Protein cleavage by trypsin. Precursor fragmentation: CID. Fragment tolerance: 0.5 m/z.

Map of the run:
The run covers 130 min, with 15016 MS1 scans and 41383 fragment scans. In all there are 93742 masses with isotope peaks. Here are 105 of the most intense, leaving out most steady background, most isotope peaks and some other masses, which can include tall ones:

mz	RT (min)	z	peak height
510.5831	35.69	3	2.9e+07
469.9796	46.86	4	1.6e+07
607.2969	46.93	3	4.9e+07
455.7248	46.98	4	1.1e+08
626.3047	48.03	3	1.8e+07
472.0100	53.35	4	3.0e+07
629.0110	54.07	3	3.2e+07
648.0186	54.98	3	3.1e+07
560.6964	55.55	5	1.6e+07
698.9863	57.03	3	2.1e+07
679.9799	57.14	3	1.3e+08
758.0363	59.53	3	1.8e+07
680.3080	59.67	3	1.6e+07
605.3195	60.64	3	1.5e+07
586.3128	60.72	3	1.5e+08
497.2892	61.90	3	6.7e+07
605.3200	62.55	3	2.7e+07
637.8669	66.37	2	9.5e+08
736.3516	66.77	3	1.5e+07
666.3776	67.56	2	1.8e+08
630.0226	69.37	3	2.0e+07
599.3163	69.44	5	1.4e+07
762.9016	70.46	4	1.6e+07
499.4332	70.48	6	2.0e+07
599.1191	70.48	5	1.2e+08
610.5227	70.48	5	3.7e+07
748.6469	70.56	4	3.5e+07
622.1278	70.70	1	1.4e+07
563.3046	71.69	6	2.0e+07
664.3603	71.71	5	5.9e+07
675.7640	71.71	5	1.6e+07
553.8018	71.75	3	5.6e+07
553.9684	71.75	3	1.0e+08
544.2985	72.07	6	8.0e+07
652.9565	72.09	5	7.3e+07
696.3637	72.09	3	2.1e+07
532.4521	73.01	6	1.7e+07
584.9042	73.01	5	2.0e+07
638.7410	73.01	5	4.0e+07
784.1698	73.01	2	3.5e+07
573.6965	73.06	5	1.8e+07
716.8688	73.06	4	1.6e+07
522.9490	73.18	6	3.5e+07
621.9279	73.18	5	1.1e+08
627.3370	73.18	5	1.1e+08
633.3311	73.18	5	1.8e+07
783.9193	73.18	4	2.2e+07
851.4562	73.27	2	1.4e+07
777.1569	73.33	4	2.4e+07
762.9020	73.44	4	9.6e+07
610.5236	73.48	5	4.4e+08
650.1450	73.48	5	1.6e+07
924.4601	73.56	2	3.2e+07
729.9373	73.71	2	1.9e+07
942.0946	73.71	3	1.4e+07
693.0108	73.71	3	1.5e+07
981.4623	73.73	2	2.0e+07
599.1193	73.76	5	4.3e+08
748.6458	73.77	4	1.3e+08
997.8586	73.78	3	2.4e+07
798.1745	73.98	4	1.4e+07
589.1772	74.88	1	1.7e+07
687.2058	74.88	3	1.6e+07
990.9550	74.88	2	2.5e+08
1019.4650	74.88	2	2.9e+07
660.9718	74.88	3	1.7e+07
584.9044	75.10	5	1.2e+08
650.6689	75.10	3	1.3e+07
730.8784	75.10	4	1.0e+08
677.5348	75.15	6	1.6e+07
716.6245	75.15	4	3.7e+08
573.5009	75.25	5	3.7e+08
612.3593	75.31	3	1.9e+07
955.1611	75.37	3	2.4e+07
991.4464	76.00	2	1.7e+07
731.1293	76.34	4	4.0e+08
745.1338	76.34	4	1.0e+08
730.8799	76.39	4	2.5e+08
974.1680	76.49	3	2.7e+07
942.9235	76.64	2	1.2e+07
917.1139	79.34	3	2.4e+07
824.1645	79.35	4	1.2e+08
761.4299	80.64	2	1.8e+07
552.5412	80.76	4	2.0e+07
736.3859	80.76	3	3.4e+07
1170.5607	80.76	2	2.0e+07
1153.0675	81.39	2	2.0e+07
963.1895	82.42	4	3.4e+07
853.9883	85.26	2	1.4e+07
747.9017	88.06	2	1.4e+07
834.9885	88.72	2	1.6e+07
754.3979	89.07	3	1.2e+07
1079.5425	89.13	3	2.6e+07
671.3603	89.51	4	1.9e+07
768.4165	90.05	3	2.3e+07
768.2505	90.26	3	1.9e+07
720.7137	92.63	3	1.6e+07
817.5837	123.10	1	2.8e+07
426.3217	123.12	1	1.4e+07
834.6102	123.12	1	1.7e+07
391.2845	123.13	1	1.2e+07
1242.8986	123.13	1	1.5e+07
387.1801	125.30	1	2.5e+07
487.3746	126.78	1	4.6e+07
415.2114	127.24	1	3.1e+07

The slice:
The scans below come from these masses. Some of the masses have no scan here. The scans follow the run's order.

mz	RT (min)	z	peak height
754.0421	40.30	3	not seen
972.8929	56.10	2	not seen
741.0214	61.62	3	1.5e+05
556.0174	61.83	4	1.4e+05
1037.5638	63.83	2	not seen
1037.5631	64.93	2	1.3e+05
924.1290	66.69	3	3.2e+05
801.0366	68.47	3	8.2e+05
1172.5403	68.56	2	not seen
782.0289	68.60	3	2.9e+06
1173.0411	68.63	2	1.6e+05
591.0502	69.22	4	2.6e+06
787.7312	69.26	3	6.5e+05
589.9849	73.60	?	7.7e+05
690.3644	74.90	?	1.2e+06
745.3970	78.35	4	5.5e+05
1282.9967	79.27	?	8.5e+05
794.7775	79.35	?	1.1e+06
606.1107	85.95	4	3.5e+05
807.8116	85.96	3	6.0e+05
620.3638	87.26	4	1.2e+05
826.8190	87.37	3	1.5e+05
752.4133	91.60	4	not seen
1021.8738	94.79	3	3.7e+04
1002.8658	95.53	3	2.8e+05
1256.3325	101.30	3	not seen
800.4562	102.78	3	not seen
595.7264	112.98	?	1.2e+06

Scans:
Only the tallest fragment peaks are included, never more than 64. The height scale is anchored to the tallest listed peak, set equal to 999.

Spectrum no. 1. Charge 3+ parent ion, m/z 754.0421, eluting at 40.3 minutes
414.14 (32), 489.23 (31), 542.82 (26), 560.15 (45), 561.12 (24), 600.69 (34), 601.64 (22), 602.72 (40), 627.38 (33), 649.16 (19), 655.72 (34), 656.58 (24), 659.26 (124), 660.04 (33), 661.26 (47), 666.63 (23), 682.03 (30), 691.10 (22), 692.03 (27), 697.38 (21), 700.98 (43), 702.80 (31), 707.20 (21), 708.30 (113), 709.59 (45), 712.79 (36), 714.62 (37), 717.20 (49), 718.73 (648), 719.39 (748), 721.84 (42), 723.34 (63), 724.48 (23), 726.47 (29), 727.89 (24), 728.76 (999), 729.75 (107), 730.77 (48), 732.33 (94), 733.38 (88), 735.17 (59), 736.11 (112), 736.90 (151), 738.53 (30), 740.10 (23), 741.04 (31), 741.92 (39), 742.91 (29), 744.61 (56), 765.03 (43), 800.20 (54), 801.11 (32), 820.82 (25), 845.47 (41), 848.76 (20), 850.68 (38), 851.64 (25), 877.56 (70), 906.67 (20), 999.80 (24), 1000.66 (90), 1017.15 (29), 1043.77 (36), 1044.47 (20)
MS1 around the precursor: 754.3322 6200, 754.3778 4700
Labelled peaks: {"y(4)": 489.23, "y(5) +A": 560.15, "y(6) +T": 661.26, "y(7) +A": 732.33, "y(8) +I": 845.47, "y(13)^2": 736.90, "b(13)^2": 708.30, "y(12)^2 or b(12)^2": 659.26}
Rank 1: (+57.02)-AVAAGNSC(+57.02)RQEDVIATANLSR, more likely than not, 70%

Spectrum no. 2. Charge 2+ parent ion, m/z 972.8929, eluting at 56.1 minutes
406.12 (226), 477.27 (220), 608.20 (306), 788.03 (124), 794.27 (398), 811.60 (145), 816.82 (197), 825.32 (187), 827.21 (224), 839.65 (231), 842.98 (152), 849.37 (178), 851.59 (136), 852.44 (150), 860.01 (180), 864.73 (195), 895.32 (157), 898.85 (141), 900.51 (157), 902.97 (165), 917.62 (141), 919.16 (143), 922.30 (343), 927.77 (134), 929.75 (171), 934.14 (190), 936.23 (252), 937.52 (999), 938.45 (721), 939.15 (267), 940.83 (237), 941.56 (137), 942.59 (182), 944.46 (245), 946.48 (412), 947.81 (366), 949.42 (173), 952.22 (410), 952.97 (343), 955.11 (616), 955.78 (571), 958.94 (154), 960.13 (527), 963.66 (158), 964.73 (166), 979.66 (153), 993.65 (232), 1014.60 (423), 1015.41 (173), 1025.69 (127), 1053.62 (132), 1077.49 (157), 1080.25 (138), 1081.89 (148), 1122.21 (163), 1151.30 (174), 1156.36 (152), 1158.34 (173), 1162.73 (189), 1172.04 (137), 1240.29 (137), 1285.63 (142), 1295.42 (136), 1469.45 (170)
Labelled peaks: {"y(3) +AC(+57.02)R": 406.12, "y(4) +A": 477.27, "y(5) +M": 608.20, "y(6) +W": 794.27, "y(7) +Q": 922.30, "y(9) +YA": 1156.36, "b(7)": 952.22, "b(9) +AQ": 1151.30}
Rank 1: C(+57.02)QDEQQYAQWMAAC(+57.02)R, highly likely, 90%

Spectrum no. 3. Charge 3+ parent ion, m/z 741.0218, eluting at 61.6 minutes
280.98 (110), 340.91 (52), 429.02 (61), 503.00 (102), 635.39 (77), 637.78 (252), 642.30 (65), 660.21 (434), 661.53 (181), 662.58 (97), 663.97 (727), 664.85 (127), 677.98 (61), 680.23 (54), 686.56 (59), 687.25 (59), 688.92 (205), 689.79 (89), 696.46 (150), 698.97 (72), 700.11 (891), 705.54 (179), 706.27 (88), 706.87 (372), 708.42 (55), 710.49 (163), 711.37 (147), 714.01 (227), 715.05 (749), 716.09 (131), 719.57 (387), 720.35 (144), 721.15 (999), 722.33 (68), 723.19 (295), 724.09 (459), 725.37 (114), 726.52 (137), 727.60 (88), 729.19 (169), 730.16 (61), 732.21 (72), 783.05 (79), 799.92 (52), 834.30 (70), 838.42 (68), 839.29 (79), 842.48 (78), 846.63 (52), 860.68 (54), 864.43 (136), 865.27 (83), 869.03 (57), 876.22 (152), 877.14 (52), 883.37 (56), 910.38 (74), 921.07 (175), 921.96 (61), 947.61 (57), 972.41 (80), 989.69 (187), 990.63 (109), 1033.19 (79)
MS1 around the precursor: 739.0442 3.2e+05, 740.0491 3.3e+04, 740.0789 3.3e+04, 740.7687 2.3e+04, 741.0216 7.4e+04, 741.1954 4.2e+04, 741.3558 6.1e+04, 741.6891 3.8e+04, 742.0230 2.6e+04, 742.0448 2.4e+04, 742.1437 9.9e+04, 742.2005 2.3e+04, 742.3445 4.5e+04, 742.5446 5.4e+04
Labelled peaks: {"y(8)": 834.30, "y(9) +L": 947.61, "y(14)^2": 799.92, "y(15)^2 +E": 864.43, "y(16)^2 +L": 921.07, "b(10)^2": 637.78}
Rank 1: VSH(+57.02)LEQC(+57.02)FSELSNMAAGRK, less likely, 15%; alternatively (+57.02)-VSHLEQC(+57.02)FSELSNMAAGRK, less likely, 15%

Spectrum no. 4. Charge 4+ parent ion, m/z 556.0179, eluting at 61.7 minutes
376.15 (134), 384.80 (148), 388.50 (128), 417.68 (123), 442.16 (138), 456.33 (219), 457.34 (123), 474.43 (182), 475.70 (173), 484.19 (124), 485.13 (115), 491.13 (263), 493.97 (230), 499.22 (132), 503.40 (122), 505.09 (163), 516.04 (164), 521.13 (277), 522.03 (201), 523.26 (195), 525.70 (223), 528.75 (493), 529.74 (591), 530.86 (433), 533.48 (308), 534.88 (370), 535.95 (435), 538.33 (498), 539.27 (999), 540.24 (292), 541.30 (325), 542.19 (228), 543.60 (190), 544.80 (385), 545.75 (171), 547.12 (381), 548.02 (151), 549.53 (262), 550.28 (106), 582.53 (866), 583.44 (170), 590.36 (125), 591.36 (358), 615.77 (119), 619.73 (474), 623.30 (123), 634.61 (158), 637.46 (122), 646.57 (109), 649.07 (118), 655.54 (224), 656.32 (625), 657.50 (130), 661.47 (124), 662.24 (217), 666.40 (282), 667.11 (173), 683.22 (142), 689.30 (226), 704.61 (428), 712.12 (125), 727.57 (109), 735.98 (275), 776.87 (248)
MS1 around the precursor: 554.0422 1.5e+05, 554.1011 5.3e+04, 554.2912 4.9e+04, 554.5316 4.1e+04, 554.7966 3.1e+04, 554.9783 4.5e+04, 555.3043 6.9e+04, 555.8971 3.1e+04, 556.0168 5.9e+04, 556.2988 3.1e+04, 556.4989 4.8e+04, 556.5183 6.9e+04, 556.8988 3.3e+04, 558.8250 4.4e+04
Labelled peaks: {"y(9)^2": 474.43, "y(10)^2 +E": 539.27, "y(11)^2 +S": 582.53, "y(12)^2 +F": 656.32, "y(13)^2 +C(+57.02)": 735.98, "b(5)": 623.30}
Rank 1: VSH(+57.02)LEQC(+57.02)FSELSNMAAGRK, about even, 40%; alternatively (+57.02)-VSHLEQC(+57.02)FSELSNMAAGRK, less likely, 30%; alternatively VSHLE(+57.02)QC(+57.02)FSELSNMAAGRK, less likely, 5%

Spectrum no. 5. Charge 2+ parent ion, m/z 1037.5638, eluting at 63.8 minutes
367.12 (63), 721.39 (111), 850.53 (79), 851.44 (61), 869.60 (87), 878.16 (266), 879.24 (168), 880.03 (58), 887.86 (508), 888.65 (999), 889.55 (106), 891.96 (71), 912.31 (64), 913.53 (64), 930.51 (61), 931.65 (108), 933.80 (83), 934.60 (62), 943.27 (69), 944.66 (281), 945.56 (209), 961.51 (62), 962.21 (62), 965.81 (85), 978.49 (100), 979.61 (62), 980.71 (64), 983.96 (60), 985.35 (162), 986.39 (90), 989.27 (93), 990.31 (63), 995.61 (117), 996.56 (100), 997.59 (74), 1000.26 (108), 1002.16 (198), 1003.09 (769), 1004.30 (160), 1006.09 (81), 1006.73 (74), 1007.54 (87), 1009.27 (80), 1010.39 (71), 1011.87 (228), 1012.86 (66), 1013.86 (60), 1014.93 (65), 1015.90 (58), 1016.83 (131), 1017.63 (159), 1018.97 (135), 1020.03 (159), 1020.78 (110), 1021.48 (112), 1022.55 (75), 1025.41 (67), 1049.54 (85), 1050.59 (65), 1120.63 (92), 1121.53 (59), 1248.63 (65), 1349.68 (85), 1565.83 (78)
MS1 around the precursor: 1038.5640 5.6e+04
Labelled peaks: none made
Rank 1: none found

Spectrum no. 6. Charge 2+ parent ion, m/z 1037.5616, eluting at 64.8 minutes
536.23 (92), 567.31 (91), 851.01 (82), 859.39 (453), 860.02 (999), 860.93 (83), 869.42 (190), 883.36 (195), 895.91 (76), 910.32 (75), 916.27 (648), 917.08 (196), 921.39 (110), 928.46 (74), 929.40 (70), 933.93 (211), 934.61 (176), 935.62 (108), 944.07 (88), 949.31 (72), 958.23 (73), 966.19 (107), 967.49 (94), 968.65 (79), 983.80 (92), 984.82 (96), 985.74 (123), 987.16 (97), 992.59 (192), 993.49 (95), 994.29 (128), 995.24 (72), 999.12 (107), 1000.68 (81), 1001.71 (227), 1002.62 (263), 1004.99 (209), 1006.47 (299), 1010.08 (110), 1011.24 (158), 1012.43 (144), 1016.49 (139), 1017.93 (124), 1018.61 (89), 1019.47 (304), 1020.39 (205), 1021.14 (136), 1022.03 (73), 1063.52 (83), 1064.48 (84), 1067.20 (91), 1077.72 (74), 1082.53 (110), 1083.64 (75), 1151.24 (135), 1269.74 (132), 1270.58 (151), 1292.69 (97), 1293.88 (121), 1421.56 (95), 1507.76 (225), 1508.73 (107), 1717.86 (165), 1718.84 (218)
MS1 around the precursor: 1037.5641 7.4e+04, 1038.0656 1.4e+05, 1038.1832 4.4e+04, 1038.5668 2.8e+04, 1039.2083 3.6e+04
Labelled peaks: {"y(4)": 536.23, "y(8)": 921.39, "y(9) +A": 992.59, "y(10) +A": 1063.52, "y(12) +TQ": 1292.69, "y(14) +SQ": 1507.76, "y(16) +PI": 1717.86, "y(16)^2": 859.39, "y(17)^2 +L": 916.27, "b(5)": 567.31, "b(8) +SQT": 883.36, "b(10) +QA": 1082.53, "b(10)-H2O": 1064.48, "b(10) 13C": 1083.64, "y(14) 13C": 1508.73, "y(16) 13C": 1718.84}
Rank 1: (+57.02)-SVLPISQTQAAQEGALLYK, more likely than not, 70%

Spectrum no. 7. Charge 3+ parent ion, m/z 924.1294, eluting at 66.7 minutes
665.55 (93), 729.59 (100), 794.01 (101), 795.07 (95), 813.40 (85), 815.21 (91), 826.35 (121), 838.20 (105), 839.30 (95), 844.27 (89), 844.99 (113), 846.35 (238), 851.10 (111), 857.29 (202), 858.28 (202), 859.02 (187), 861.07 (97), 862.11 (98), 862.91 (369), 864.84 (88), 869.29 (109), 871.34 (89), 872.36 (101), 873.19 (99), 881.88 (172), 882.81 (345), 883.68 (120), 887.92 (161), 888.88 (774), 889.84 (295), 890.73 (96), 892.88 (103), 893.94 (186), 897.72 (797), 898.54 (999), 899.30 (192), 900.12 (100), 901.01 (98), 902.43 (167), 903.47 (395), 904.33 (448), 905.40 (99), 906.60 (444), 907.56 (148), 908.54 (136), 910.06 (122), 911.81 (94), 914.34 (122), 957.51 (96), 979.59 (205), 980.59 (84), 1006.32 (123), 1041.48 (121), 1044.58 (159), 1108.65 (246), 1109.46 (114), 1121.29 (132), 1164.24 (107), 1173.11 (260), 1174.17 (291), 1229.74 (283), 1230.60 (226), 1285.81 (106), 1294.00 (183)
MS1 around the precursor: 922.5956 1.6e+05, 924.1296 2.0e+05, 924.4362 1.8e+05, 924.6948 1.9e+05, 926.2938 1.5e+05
Labelled peaks: {"y(11)^2": 665.55, "y(12)^2 +Q": 729.59, "y(13)^2 +E": 794.01, "y(16)^2 +LEE": 979.59, "y(18)^2 +EE": 1108.65, "y(19)^2 +E": 1173.11, "y(20)^2 +L": 1229.74, "y(21)^3 +Q": 862.91, "b(7)": 813.40}
Rank 1: IAQLEEELEEEQGNTELIND(+57.02)RLK, less likely, 15%; alternatively IAQLEEELEEEQGNTE(+57.02)LINDRLK, less likely, 15%

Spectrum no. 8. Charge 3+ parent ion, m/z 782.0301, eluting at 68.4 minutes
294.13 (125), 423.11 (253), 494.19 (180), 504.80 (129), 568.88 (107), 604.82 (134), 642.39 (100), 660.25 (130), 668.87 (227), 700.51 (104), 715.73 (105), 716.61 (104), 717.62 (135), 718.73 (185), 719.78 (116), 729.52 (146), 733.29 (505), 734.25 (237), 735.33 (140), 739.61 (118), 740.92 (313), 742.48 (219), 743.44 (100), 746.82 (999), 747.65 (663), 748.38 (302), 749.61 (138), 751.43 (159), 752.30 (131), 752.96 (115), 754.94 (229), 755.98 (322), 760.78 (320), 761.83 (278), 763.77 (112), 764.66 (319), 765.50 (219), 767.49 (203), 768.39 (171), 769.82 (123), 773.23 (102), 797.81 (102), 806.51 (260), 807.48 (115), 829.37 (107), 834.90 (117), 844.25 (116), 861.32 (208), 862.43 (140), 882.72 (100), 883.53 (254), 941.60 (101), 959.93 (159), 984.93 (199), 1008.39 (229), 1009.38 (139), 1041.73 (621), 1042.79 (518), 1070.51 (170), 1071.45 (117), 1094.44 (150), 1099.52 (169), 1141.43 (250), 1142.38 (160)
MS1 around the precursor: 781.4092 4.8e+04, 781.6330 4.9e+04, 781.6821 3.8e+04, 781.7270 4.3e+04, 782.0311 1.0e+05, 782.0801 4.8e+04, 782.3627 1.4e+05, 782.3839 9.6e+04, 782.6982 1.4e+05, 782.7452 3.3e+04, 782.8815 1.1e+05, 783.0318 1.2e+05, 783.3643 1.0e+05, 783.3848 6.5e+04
Labelled peaks: {"y(7)": 733.29, "y(8) +Q": 861.32, "y(9) +F": 1008.39, "y(9)^2": 504.80, "y(10)^2 +Q": 568.88, "y(11)^2 +F": 642.39, "y(12)^2 +F": 715.73, "b(10)^2": 604.82, "b(11)^2 +Q": 668.87, "b(12)^2 +F": 742.48, "b(13)^2 +Q": 806.51, "b(14)^2 +G": 834.90, "b(15)-H2O^2": 883.53, "b(19)^2 or y(19)-H2O^2": 1099.52, "y(7) 13C": 734.25, "y(8) 13C": 862.43, "y(9) 13C": 1009.38}
Rank 1: KDLQDAENFFQFQGDADDLK, almost certain, 99%

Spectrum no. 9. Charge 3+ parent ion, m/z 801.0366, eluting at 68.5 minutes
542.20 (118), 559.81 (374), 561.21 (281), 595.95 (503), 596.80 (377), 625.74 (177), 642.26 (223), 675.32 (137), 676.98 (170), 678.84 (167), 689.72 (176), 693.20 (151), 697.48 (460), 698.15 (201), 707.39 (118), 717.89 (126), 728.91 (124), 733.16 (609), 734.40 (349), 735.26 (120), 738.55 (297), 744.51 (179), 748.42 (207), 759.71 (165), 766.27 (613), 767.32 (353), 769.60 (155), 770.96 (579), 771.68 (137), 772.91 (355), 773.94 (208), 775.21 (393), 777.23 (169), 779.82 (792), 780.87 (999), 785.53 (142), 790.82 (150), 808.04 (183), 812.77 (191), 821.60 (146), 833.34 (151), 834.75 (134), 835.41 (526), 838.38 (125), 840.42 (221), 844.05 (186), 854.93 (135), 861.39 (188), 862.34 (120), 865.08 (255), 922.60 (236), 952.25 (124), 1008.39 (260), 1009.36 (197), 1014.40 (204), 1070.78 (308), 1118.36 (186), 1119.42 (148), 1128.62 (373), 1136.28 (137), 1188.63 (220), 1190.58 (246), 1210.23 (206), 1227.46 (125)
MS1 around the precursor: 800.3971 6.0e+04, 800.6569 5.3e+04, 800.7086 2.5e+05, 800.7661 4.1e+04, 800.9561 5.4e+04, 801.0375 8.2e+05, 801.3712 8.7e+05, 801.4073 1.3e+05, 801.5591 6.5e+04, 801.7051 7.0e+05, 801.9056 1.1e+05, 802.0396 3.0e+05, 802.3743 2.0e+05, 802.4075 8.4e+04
Labelled peaks: {"y(5)": 561.21, "y(7) +GD": 733.16, "y(8) +Q": 861.39, "y(9) +F": 1008.39, "y(10) +Q": 1136.28, "y(11)^2 +F": 642.26, "y(13)^2 +NF": 772.91, "b(4)": 542.20, "b(9)": 1118.36, "b(11)^2 +FQ": 697.48, "b(12)^2 +F": 770.96, "b(13)^2 +Q": 834.75, "y(8) 13C": 862.34, "y(9) 13C": 1009.36, "b(9) 13C": 1119.42}
Rank 1: (+57.02)-KDLQDAENFFQFQGDADDLK, less likely, 25%

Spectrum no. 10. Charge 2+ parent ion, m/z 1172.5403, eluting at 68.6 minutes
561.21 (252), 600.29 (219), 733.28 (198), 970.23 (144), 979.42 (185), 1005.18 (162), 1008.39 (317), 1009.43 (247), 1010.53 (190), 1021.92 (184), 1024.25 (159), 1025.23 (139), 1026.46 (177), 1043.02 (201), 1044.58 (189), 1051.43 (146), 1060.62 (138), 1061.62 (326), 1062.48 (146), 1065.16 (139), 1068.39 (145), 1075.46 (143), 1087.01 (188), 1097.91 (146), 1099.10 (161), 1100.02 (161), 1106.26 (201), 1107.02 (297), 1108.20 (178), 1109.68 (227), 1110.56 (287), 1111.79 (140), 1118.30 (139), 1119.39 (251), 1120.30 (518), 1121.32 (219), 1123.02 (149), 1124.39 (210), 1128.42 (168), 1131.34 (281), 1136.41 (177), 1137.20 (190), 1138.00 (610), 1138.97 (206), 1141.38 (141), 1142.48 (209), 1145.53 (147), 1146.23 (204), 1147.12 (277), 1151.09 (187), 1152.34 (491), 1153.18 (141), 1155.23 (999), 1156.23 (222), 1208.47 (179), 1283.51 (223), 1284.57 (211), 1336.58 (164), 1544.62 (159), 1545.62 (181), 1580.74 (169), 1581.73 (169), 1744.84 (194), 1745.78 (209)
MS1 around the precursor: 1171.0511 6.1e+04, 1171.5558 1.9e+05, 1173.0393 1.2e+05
Labelled peaks: {"y(5)": 561.21, "y(7) +GD": 733.28, "y(9) +FQ": 1008.39, "y(10) +Q": 1136.41, "y(11) +F": 1283.51, "y(13) +NF": 1544.62, "y(15) +AE": 1744.84, "b(5)": 600.29, "b(9)": 1061.62, "b(10) +F": 1208.47, "b(11) +Q": 1336.58, "y(10)-NH3": 1119.39, "y(9) 13C": 1009.43, "b(9) 13C": 1062.48, "y(11) 13C": 1284.57, "y(13) 13C": 1545.62, "y(15) 13C": 1745.78}
Rank 1: KDLQDAENFFQFQGDADDLK, almost certain, 99%

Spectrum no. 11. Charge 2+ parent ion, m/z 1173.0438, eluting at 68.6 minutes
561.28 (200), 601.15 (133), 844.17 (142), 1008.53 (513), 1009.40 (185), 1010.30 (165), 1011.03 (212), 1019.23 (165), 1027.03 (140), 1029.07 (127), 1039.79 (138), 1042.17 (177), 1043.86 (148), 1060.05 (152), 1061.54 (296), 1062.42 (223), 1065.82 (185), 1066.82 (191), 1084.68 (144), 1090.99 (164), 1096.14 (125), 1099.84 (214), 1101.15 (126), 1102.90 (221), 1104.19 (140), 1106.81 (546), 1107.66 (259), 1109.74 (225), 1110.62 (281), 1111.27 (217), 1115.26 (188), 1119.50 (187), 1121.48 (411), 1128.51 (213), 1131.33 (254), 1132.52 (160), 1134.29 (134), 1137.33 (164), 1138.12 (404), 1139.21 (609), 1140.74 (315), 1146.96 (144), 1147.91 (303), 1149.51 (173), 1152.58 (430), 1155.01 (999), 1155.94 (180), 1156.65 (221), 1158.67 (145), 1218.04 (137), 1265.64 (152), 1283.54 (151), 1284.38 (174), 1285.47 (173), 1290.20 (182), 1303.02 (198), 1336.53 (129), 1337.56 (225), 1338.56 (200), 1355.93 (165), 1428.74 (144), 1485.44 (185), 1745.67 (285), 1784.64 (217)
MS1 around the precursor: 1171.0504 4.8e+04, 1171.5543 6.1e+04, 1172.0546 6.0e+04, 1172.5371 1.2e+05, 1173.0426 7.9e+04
Labelled peaks: {"y(5)": 561.28, "y(9)": 1008.53, "y(11) +FQ": 1283.54, "b(9)": 1061.54, "b(11) +FQ": 1336.53, "y(10)-NH3": 1119.50, "y(11)-H2O": 1265.64, "y(9) 13C": 1009.40, "b(9) 13C": 1062.42}
Rank 1: KDLQDAENFFQFQGDADDLK picked at isotope +1, about even, 40%

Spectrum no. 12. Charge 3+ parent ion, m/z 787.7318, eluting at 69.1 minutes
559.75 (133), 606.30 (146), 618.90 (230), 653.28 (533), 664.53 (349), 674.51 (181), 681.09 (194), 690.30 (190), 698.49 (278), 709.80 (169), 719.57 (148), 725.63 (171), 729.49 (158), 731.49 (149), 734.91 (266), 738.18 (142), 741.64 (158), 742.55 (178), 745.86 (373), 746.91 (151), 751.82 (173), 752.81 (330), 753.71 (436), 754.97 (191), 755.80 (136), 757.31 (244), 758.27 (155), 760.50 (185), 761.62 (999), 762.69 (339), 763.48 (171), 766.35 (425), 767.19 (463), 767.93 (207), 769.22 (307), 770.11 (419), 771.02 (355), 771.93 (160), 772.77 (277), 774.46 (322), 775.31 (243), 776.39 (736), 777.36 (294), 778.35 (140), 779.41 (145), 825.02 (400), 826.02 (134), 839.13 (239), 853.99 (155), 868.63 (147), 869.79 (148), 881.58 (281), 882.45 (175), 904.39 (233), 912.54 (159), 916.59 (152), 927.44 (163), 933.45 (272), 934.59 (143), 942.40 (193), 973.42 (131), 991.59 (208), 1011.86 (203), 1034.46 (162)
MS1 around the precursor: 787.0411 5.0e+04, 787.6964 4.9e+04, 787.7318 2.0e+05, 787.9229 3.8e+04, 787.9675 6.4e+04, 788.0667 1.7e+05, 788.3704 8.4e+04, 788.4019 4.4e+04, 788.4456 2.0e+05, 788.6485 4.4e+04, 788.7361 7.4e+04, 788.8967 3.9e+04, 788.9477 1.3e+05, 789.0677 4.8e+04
Labelled peaks: {"y(5)": 606.30, "y(6) +L": 719.57, "y(7) +G": 776.39, "y(8) +Q": 904.39, "y(13)^2": 745.86, "b(8)": 942.40, "b(12)^2": 729.49, "y(7) 13C": 777.36}
Rank 1: QRTELNEAWDTLQGLTSDRK, highly likely, 90%

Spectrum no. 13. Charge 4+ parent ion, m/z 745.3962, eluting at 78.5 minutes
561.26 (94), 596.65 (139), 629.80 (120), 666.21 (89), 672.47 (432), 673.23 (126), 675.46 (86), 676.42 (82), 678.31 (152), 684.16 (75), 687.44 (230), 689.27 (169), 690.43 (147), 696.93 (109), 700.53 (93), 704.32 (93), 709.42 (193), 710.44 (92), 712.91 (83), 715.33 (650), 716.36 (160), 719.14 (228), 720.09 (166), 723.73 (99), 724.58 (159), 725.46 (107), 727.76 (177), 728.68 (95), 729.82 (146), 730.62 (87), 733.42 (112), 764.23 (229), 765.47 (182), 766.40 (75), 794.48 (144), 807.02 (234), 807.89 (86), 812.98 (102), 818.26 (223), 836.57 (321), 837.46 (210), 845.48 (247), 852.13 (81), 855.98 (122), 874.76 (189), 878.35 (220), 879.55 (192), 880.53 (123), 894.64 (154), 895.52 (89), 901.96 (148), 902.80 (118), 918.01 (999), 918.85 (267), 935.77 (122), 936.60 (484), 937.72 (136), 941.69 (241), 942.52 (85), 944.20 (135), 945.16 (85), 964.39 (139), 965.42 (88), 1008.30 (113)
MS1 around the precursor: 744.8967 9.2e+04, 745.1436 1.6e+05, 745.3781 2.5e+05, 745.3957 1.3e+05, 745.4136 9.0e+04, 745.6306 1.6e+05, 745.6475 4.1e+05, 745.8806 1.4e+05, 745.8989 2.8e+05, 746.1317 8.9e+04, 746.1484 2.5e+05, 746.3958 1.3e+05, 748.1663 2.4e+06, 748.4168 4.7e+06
Labelled peaks: none made
Rank 1: unidentified

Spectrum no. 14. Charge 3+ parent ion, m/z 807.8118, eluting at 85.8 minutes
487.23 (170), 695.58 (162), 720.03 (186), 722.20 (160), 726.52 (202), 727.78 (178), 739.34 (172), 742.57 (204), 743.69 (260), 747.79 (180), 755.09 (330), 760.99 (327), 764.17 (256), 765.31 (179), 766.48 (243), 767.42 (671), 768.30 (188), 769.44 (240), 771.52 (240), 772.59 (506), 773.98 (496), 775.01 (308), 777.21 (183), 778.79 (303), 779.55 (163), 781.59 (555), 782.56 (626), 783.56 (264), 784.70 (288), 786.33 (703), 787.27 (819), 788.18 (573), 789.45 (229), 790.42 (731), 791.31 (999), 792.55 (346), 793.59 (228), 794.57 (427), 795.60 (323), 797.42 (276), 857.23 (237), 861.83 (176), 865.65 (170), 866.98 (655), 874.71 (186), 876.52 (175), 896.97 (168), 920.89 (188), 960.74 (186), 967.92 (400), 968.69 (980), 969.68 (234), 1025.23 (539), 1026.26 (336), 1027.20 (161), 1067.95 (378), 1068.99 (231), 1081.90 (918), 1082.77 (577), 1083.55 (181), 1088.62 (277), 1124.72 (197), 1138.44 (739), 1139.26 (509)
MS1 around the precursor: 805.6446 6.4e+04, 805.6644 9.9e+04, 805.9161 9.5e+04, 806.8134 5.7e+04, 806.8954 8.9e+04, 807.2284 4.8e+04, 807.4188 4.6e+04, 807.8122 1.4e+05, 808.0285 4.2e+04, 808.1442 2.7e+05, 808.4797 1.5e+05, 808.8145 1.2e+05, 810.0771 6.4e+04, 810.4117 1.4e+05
Labelled peaks: {"y(4)": 487.23, "y(13)^2": 727.78, "b(14)^2": 726.52, "b(18)^2": 967.92, "b(19)^2 +N": 1025.23, "b(20)^2 +I": 1081.90, "b(21)^2 +I": 1138.44}
Rank 1: RQVLLSAAEAAEVILRVDNIIK, highly likely, 90%

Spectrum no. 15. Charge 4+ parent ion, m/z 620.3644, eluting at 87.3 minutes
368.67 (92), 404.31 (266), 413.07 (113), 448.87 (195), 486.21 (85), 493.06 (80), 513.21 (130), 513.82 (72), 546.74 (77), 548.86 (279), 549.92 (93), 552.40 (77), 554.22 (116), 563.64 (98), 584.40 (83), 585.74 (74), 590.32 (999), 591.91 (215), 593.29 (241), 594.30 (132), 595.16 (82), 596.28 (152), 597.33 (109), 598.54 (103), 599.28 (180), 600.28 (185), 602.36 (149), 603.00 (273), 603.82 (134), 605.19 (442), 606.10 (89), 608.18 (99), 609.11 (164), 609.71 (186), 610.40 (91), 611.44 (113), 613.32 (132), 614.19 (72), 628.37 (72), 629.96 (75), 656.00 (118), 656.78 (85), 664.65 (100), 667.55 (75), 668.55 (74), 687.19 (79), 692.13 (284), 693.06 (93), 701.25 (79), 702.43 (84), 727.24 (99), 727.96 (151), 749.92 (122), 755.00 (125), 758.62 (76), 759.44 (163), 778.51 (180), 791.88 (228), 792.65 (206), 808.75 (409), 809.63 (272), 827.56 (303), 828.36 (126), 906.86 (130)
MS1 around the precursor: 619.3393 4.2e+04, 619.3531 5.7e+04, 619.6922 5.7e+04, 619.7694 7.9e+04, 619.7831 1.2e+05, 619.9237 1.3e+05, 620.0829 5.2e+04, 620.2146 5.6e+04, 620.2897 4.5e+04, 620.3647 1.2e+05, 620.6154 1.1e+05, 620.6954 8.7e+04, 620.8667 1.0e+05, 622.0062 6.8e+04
Labelled peaks: {"y(5)": 602.36, "y(6) +V": 701.25, "y(12)^2": 692.13, "y(14)^2 +EA": 791.88, "y(15)^2 +A": 827.56, "y(17)^2 +SA": 906.86, "b(4)": 554.22, "b(5) +L": 667.55, "b(8)^2 +SAA": 448.87, "b(10)^2 +EA": 548.86, "b(14)^2": 755.00, "b(11)^2 or y(5)-H2O": 584.40}
Rank 1: (+57.02)-RQVLLSAAEAAEVILRVDNIIK, more likely than not, 65%

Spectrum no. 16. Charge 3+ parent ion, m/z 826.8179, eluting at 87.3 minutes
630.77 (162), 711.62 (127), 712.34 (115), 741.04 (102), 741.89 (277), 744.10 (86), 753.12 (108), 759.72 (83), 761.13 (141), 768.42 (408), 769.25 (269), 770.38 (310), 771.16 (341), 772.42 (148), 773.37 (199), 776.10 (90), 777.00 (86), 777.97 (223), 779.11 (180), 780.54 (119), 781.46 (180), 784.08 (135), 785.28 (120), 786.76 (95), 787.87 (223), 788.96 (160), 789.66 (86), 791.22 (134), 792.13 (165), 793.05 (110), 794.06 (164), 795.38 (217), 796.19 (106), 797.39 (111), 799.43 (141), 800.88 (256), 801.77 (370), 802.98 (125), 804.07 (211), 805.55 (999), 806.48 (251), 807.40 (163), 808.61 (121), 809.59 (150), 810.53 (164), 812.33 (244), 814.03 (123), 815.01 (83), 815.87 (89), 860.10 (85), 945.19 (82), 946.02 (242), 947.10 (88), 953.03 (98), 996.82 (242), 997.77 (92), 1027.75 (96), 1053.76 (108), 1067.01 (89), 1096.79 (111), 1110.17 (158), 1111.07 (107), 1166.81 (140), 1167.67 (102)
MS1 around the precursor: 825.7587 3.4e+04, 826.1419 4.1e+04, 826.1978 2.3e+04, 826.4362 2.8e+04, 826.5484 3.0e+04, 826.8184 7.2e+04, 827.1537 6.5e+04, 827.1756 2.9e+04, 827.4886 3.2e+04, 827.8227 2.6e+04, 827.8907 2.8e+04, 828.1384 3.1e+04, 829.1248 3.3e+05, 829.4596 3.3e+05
Labelled peaks: none made
Rank 1: unknown

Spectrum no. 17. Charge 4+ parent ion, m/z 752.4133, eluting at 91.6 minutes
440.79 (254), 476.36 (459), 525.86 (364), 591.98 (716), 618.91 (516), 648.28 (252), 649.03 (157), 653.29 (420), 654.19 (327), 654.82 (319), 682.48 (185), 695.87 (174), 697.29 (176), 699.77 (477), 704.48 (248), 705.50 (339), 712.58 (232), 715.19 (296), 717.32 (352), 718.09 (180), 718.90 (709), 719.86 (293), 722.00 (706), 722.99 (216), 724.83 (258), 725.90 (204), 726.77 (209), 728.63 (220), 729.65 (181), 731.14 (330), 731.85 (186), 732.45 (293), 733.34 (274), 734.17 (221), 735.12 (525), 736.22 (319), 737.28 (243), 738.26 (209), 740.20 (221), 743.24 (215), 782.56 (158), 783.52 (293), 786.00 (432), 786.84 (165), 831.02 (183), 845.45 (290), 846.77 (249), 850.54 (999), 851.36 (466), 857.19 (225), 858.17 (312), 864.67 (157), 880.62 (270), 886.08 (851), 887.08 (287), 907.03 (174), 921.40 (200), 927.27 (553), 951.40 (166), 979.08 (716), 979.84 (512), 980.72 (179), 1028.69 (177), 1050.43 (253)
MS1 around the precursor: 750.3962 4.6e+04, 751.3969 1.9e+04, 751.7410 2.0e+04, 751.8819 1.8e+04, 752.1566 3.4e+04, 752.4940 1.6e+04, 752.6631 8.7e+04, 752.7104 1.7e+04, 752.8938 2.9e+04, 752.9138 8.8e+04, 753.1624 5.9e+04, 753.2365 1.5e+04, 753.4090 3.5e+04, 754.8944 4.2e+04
Labelled peaks: {"y(10)^2": 591.98, "y(14)^2": 786.00, "y(15)^2 +E": 850.54, "y(16)^2 +A": 886.08, "y(17)^2 +W": 979.08, "y(17)^3": 653.29, "y(18)^2 +V": 1028.69, "b(7)": 717.32, "b(8) +Y": 880.62, "b(8)^2": 440.79, "b(9) +A": 951.40, "b(9)^2": 476.36, "b(10) +V": 1050.43, "b(10)^2": 525.86, "b(11)^2 +W": 618.91, "b(13)^2 +AE": 718.90}
Rank 1: (+57.02)-GHAAPILYAVWAEAGFLPEAELLNLRK, less likely, 15%; alternatively GH(+57.02)AAPILYAVWAEAGFLPEAELLNLRK, less likely, 15%

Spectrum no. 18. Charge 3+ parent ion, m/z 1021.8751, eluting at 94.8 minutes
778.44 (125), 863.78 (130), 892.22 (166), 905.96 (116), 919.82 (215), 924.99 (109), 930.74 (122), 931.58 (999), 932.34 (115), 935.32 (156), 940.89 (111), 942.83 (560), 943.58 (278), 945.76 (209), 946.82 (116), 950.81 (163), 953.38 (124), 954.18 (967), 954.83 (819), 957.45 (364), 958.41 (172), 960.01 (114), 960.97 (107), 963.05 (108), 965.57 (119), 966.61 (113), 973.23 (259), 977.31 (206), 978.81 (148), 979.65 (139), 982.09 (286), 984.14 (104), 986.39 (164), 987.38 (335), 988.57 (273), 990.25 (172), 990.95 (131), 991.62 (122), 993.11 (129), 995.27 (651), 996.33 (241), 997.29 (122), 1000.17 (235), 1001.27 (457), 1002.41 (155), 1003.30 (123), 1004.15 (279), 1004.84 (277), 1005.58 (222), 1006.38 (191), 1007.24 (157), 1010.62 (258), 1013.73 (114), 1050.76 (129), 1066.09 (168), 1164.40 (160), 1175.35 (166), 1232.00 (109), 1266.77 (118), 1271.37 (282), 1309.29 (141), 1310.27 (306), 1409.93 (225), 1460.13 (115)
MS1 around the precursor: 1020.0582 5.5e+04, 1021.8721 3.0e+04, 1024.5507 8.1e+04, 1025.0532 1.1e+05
Labelled peaks: {"b(18)^2": 1066.09, "b(25)^2 or y(13)": 1409.93}
Rank 1: (+57.02)-VNSEQEHFLIVPFGLLYSEVTASSLVK, less likely, 25%

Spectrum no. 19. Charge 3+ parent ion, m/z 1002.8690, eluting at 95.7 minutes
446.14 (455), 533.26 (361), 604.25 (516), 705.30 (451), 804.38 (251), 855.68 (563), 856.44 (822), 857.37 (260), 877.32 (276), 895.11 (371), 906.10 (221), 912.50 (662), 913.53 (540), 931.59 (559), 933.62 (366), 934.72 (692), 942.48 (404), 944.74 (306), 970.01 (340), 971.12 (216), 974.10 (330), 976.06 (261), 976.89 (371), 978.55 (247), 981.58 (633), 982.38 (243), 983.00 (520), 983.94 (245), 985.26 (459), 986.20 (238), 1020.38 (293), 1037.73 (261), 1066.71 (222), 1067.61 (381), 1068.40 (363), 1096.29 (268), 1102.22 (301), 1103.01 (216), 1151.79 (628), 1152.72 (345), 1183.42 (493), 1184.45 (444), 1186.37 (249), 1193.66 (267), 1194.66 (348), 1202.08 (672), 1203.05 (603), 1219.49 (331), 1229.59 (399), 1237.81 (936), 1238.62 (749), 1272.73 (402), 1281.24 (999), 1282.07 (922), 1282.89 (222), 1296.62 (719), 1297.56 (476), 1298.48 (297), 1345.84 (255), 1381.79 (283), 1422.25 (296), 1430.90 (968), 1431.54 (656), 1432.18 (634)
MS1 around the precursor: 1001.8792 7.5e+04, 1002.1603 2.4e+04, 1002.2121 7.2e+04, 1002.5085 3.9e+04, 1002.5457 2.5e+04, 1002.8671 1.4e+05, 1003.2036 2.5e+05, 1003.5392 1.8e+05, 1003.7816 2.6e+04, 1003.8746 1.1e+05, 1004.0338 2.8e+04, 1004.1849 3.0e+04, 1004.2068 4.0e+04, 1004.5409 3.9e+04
Labelled peaks: {"y(4)": 446.14, "y(5) +S": 533.26, "y(6) +A": 604.25, "y(7) +T": 705.30, "y(8) +V": 804.38, "y(10) +SE": 1020.38, "y(11) +Y": 1183.42, "y(12) +L": 1296.62, "y(26)^3": 970.01, "b(16)^2": 912.50, "b(18)^2 +YS": 1037.73, "b(19)^2 +E": 1102.22, "b(20)^2 +V": 1151.79, "b(21)^2 +T": 1202.08, "b(22)^2 +A": 1237.81, "b(23)^2 +S": 1281.24, "b(26)^2 +SLV": 1430.90, "y(16)^2 or b(15)^2": 855.68, "y(11) 13C": 1184.45, "y(12) 13C": 1297.56}
Rank 1: VNSEQEHFLIVPFGLLYSEVTASSLVK, highly likely, 90%

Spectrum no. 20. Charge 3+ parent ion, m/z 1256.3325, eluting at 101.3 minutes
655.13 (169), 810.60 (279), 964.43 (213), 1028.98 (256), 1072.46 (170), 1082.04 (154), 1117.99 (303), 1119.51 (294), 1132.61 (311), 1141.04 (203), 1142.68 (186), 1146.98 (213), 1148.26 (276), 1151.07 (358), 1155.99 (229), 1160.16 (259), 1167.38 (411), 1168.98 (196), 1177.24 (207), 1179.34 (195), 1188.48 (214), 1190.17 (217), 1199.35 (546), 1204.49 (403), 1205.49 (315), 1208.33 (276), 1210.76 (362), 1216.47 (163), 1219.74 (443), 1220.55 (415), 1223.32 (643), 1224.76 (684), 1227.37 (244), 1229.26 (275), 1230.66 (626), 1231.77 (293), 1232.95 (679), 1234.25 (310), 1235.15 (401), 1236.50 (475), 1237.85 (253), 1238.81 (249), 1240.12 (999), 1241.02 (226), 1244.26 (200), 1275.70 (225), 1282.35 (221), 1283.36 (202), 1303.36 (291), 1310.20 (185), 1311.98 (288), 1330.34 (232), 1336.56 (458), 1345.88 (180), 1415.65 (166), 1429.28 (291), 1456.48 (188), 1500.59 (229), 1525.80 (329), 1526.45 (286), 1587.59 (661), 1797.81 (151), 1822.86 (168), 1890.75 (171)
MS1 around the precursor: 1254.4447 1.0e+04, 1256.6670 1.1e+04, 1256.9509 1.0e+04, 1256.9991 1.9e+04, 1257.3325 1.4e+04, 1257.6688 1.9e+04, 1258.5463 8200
Labelled peaks: {"y(11)": 1204.49, "b(20)^2": 1141.04, "b(22)^2 +AI": 1232.95, "b(23)^2 +V": 1282.35, "y(23)-H2O^2": 1244.26, "b(21)-H2O^2": 1167.38, "b(8) or y(18)-H2O^2": 964.43, "y(11) 13C": 1205.49}
Rank 1: (+57.02)-RIQSIPLVIGQFLEAVDQNTAIVGSTTGSNYYVR, less likely, 35%

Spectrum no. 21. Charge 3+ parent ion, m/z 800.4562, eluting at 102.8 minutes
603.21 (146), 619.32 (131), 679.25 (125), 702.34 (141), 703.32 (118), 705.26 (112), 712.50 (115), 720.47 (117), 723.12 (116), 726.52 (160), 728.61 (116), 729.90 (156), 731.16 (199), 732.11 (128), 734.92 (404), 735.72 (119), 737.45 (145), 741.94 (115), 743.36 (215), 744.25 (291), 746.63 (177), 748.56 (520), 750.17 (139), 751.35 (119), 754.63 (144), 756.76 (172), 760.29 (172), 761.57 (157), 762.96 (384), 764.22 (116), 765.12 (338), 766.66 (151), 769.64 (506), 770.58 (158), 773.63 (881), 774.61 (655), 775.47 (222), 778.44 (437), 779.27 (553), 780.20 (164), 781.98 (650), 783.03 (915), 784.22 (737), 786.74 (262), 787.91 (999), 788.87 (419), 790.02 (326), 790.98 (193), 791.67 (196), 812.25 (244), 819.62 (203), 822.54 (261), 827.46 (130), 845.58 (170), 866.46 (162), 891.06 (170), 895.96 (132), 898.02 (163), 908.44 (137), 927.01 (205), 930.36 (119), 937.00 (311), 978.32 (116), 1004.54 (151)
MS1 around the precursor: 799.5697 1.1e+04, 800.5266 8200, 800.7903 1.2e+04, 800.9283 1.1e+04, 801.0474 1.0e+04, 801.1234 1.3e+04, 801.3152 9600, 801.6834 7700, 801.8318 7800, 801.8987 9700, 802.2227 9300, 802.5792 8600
Labelled peaks: none made
Rank 1: unassigned

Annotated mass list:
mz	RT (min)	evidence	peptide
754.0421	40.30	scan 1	(+57.02)-AVAAGNSC(+57.02)RQEDVIATANLSR (uncertain)
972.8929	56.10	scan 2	C(+57.02)QDEQQYAQWMAAC(+57.02)R
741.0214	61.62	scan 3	VSH(+57.02)LEQC(+57.02)FSELSNMAAGRK (only a guess)
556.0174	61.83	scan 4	VSH(+57.02)LEQC(+57.02)FSELSNMAAGRK (only a guess)
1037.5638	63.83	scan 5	unknown
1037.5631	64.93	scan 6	(+57.02)-SVLPISQTQAAQEGALLYK (uncertain)
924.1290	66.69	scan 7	IAQLEEELEEEQGNTELIND(+57.02)RLK (only a guess)
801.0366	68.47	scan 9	(+57.02)-KDLQDAENFFQFQGDADDLK (only a guess)
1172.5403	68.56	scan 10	KDLQDAENFFQFQGDADDLK
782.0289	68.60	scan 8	KDLQDAENFFQFQGDADDLK
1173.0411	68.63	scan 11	KDLQDAENFFQFQGDADDLK picked at isotope +1 (only a guess)
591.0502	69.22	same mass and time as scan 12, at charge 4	QRTELNEAWDTLQGLTSDRK
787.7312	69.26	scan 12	QRTELNEAWDTLQGLTSDRK
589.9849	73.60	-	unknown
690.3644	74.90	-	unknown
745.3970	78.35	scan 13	unknown
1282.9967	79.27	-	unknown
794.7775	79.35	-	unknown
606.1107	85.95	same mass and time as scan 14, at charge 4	RQVLLSAAEAAEVILRVDNIIK
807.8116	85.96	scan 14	RQVLLSAAEAAEVILRVDNIIK
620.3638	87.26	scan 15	(+57.02)-RQVLLSAAEAAEVILRVDNIIK (uncertain)
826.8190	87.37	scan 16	unknown
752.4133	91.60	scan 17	(+57.02)-GHAAPILYAVWAEAGFLPEAELLNLRK (only a guess)
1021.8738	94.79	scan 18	(+57.02)-VNSEQEHFLIVPFGLLYSEVTASSLVK (only a guess)
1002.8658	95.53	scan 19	VNSEQEHFLIVPFGLLYSEVTASSLVK
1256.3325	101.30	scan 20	(+57.02)-RIQSIPLVIGQFLEAVDQNTAIVGSTTGSNYYVR (only a guess)
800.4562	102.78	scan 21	unknown
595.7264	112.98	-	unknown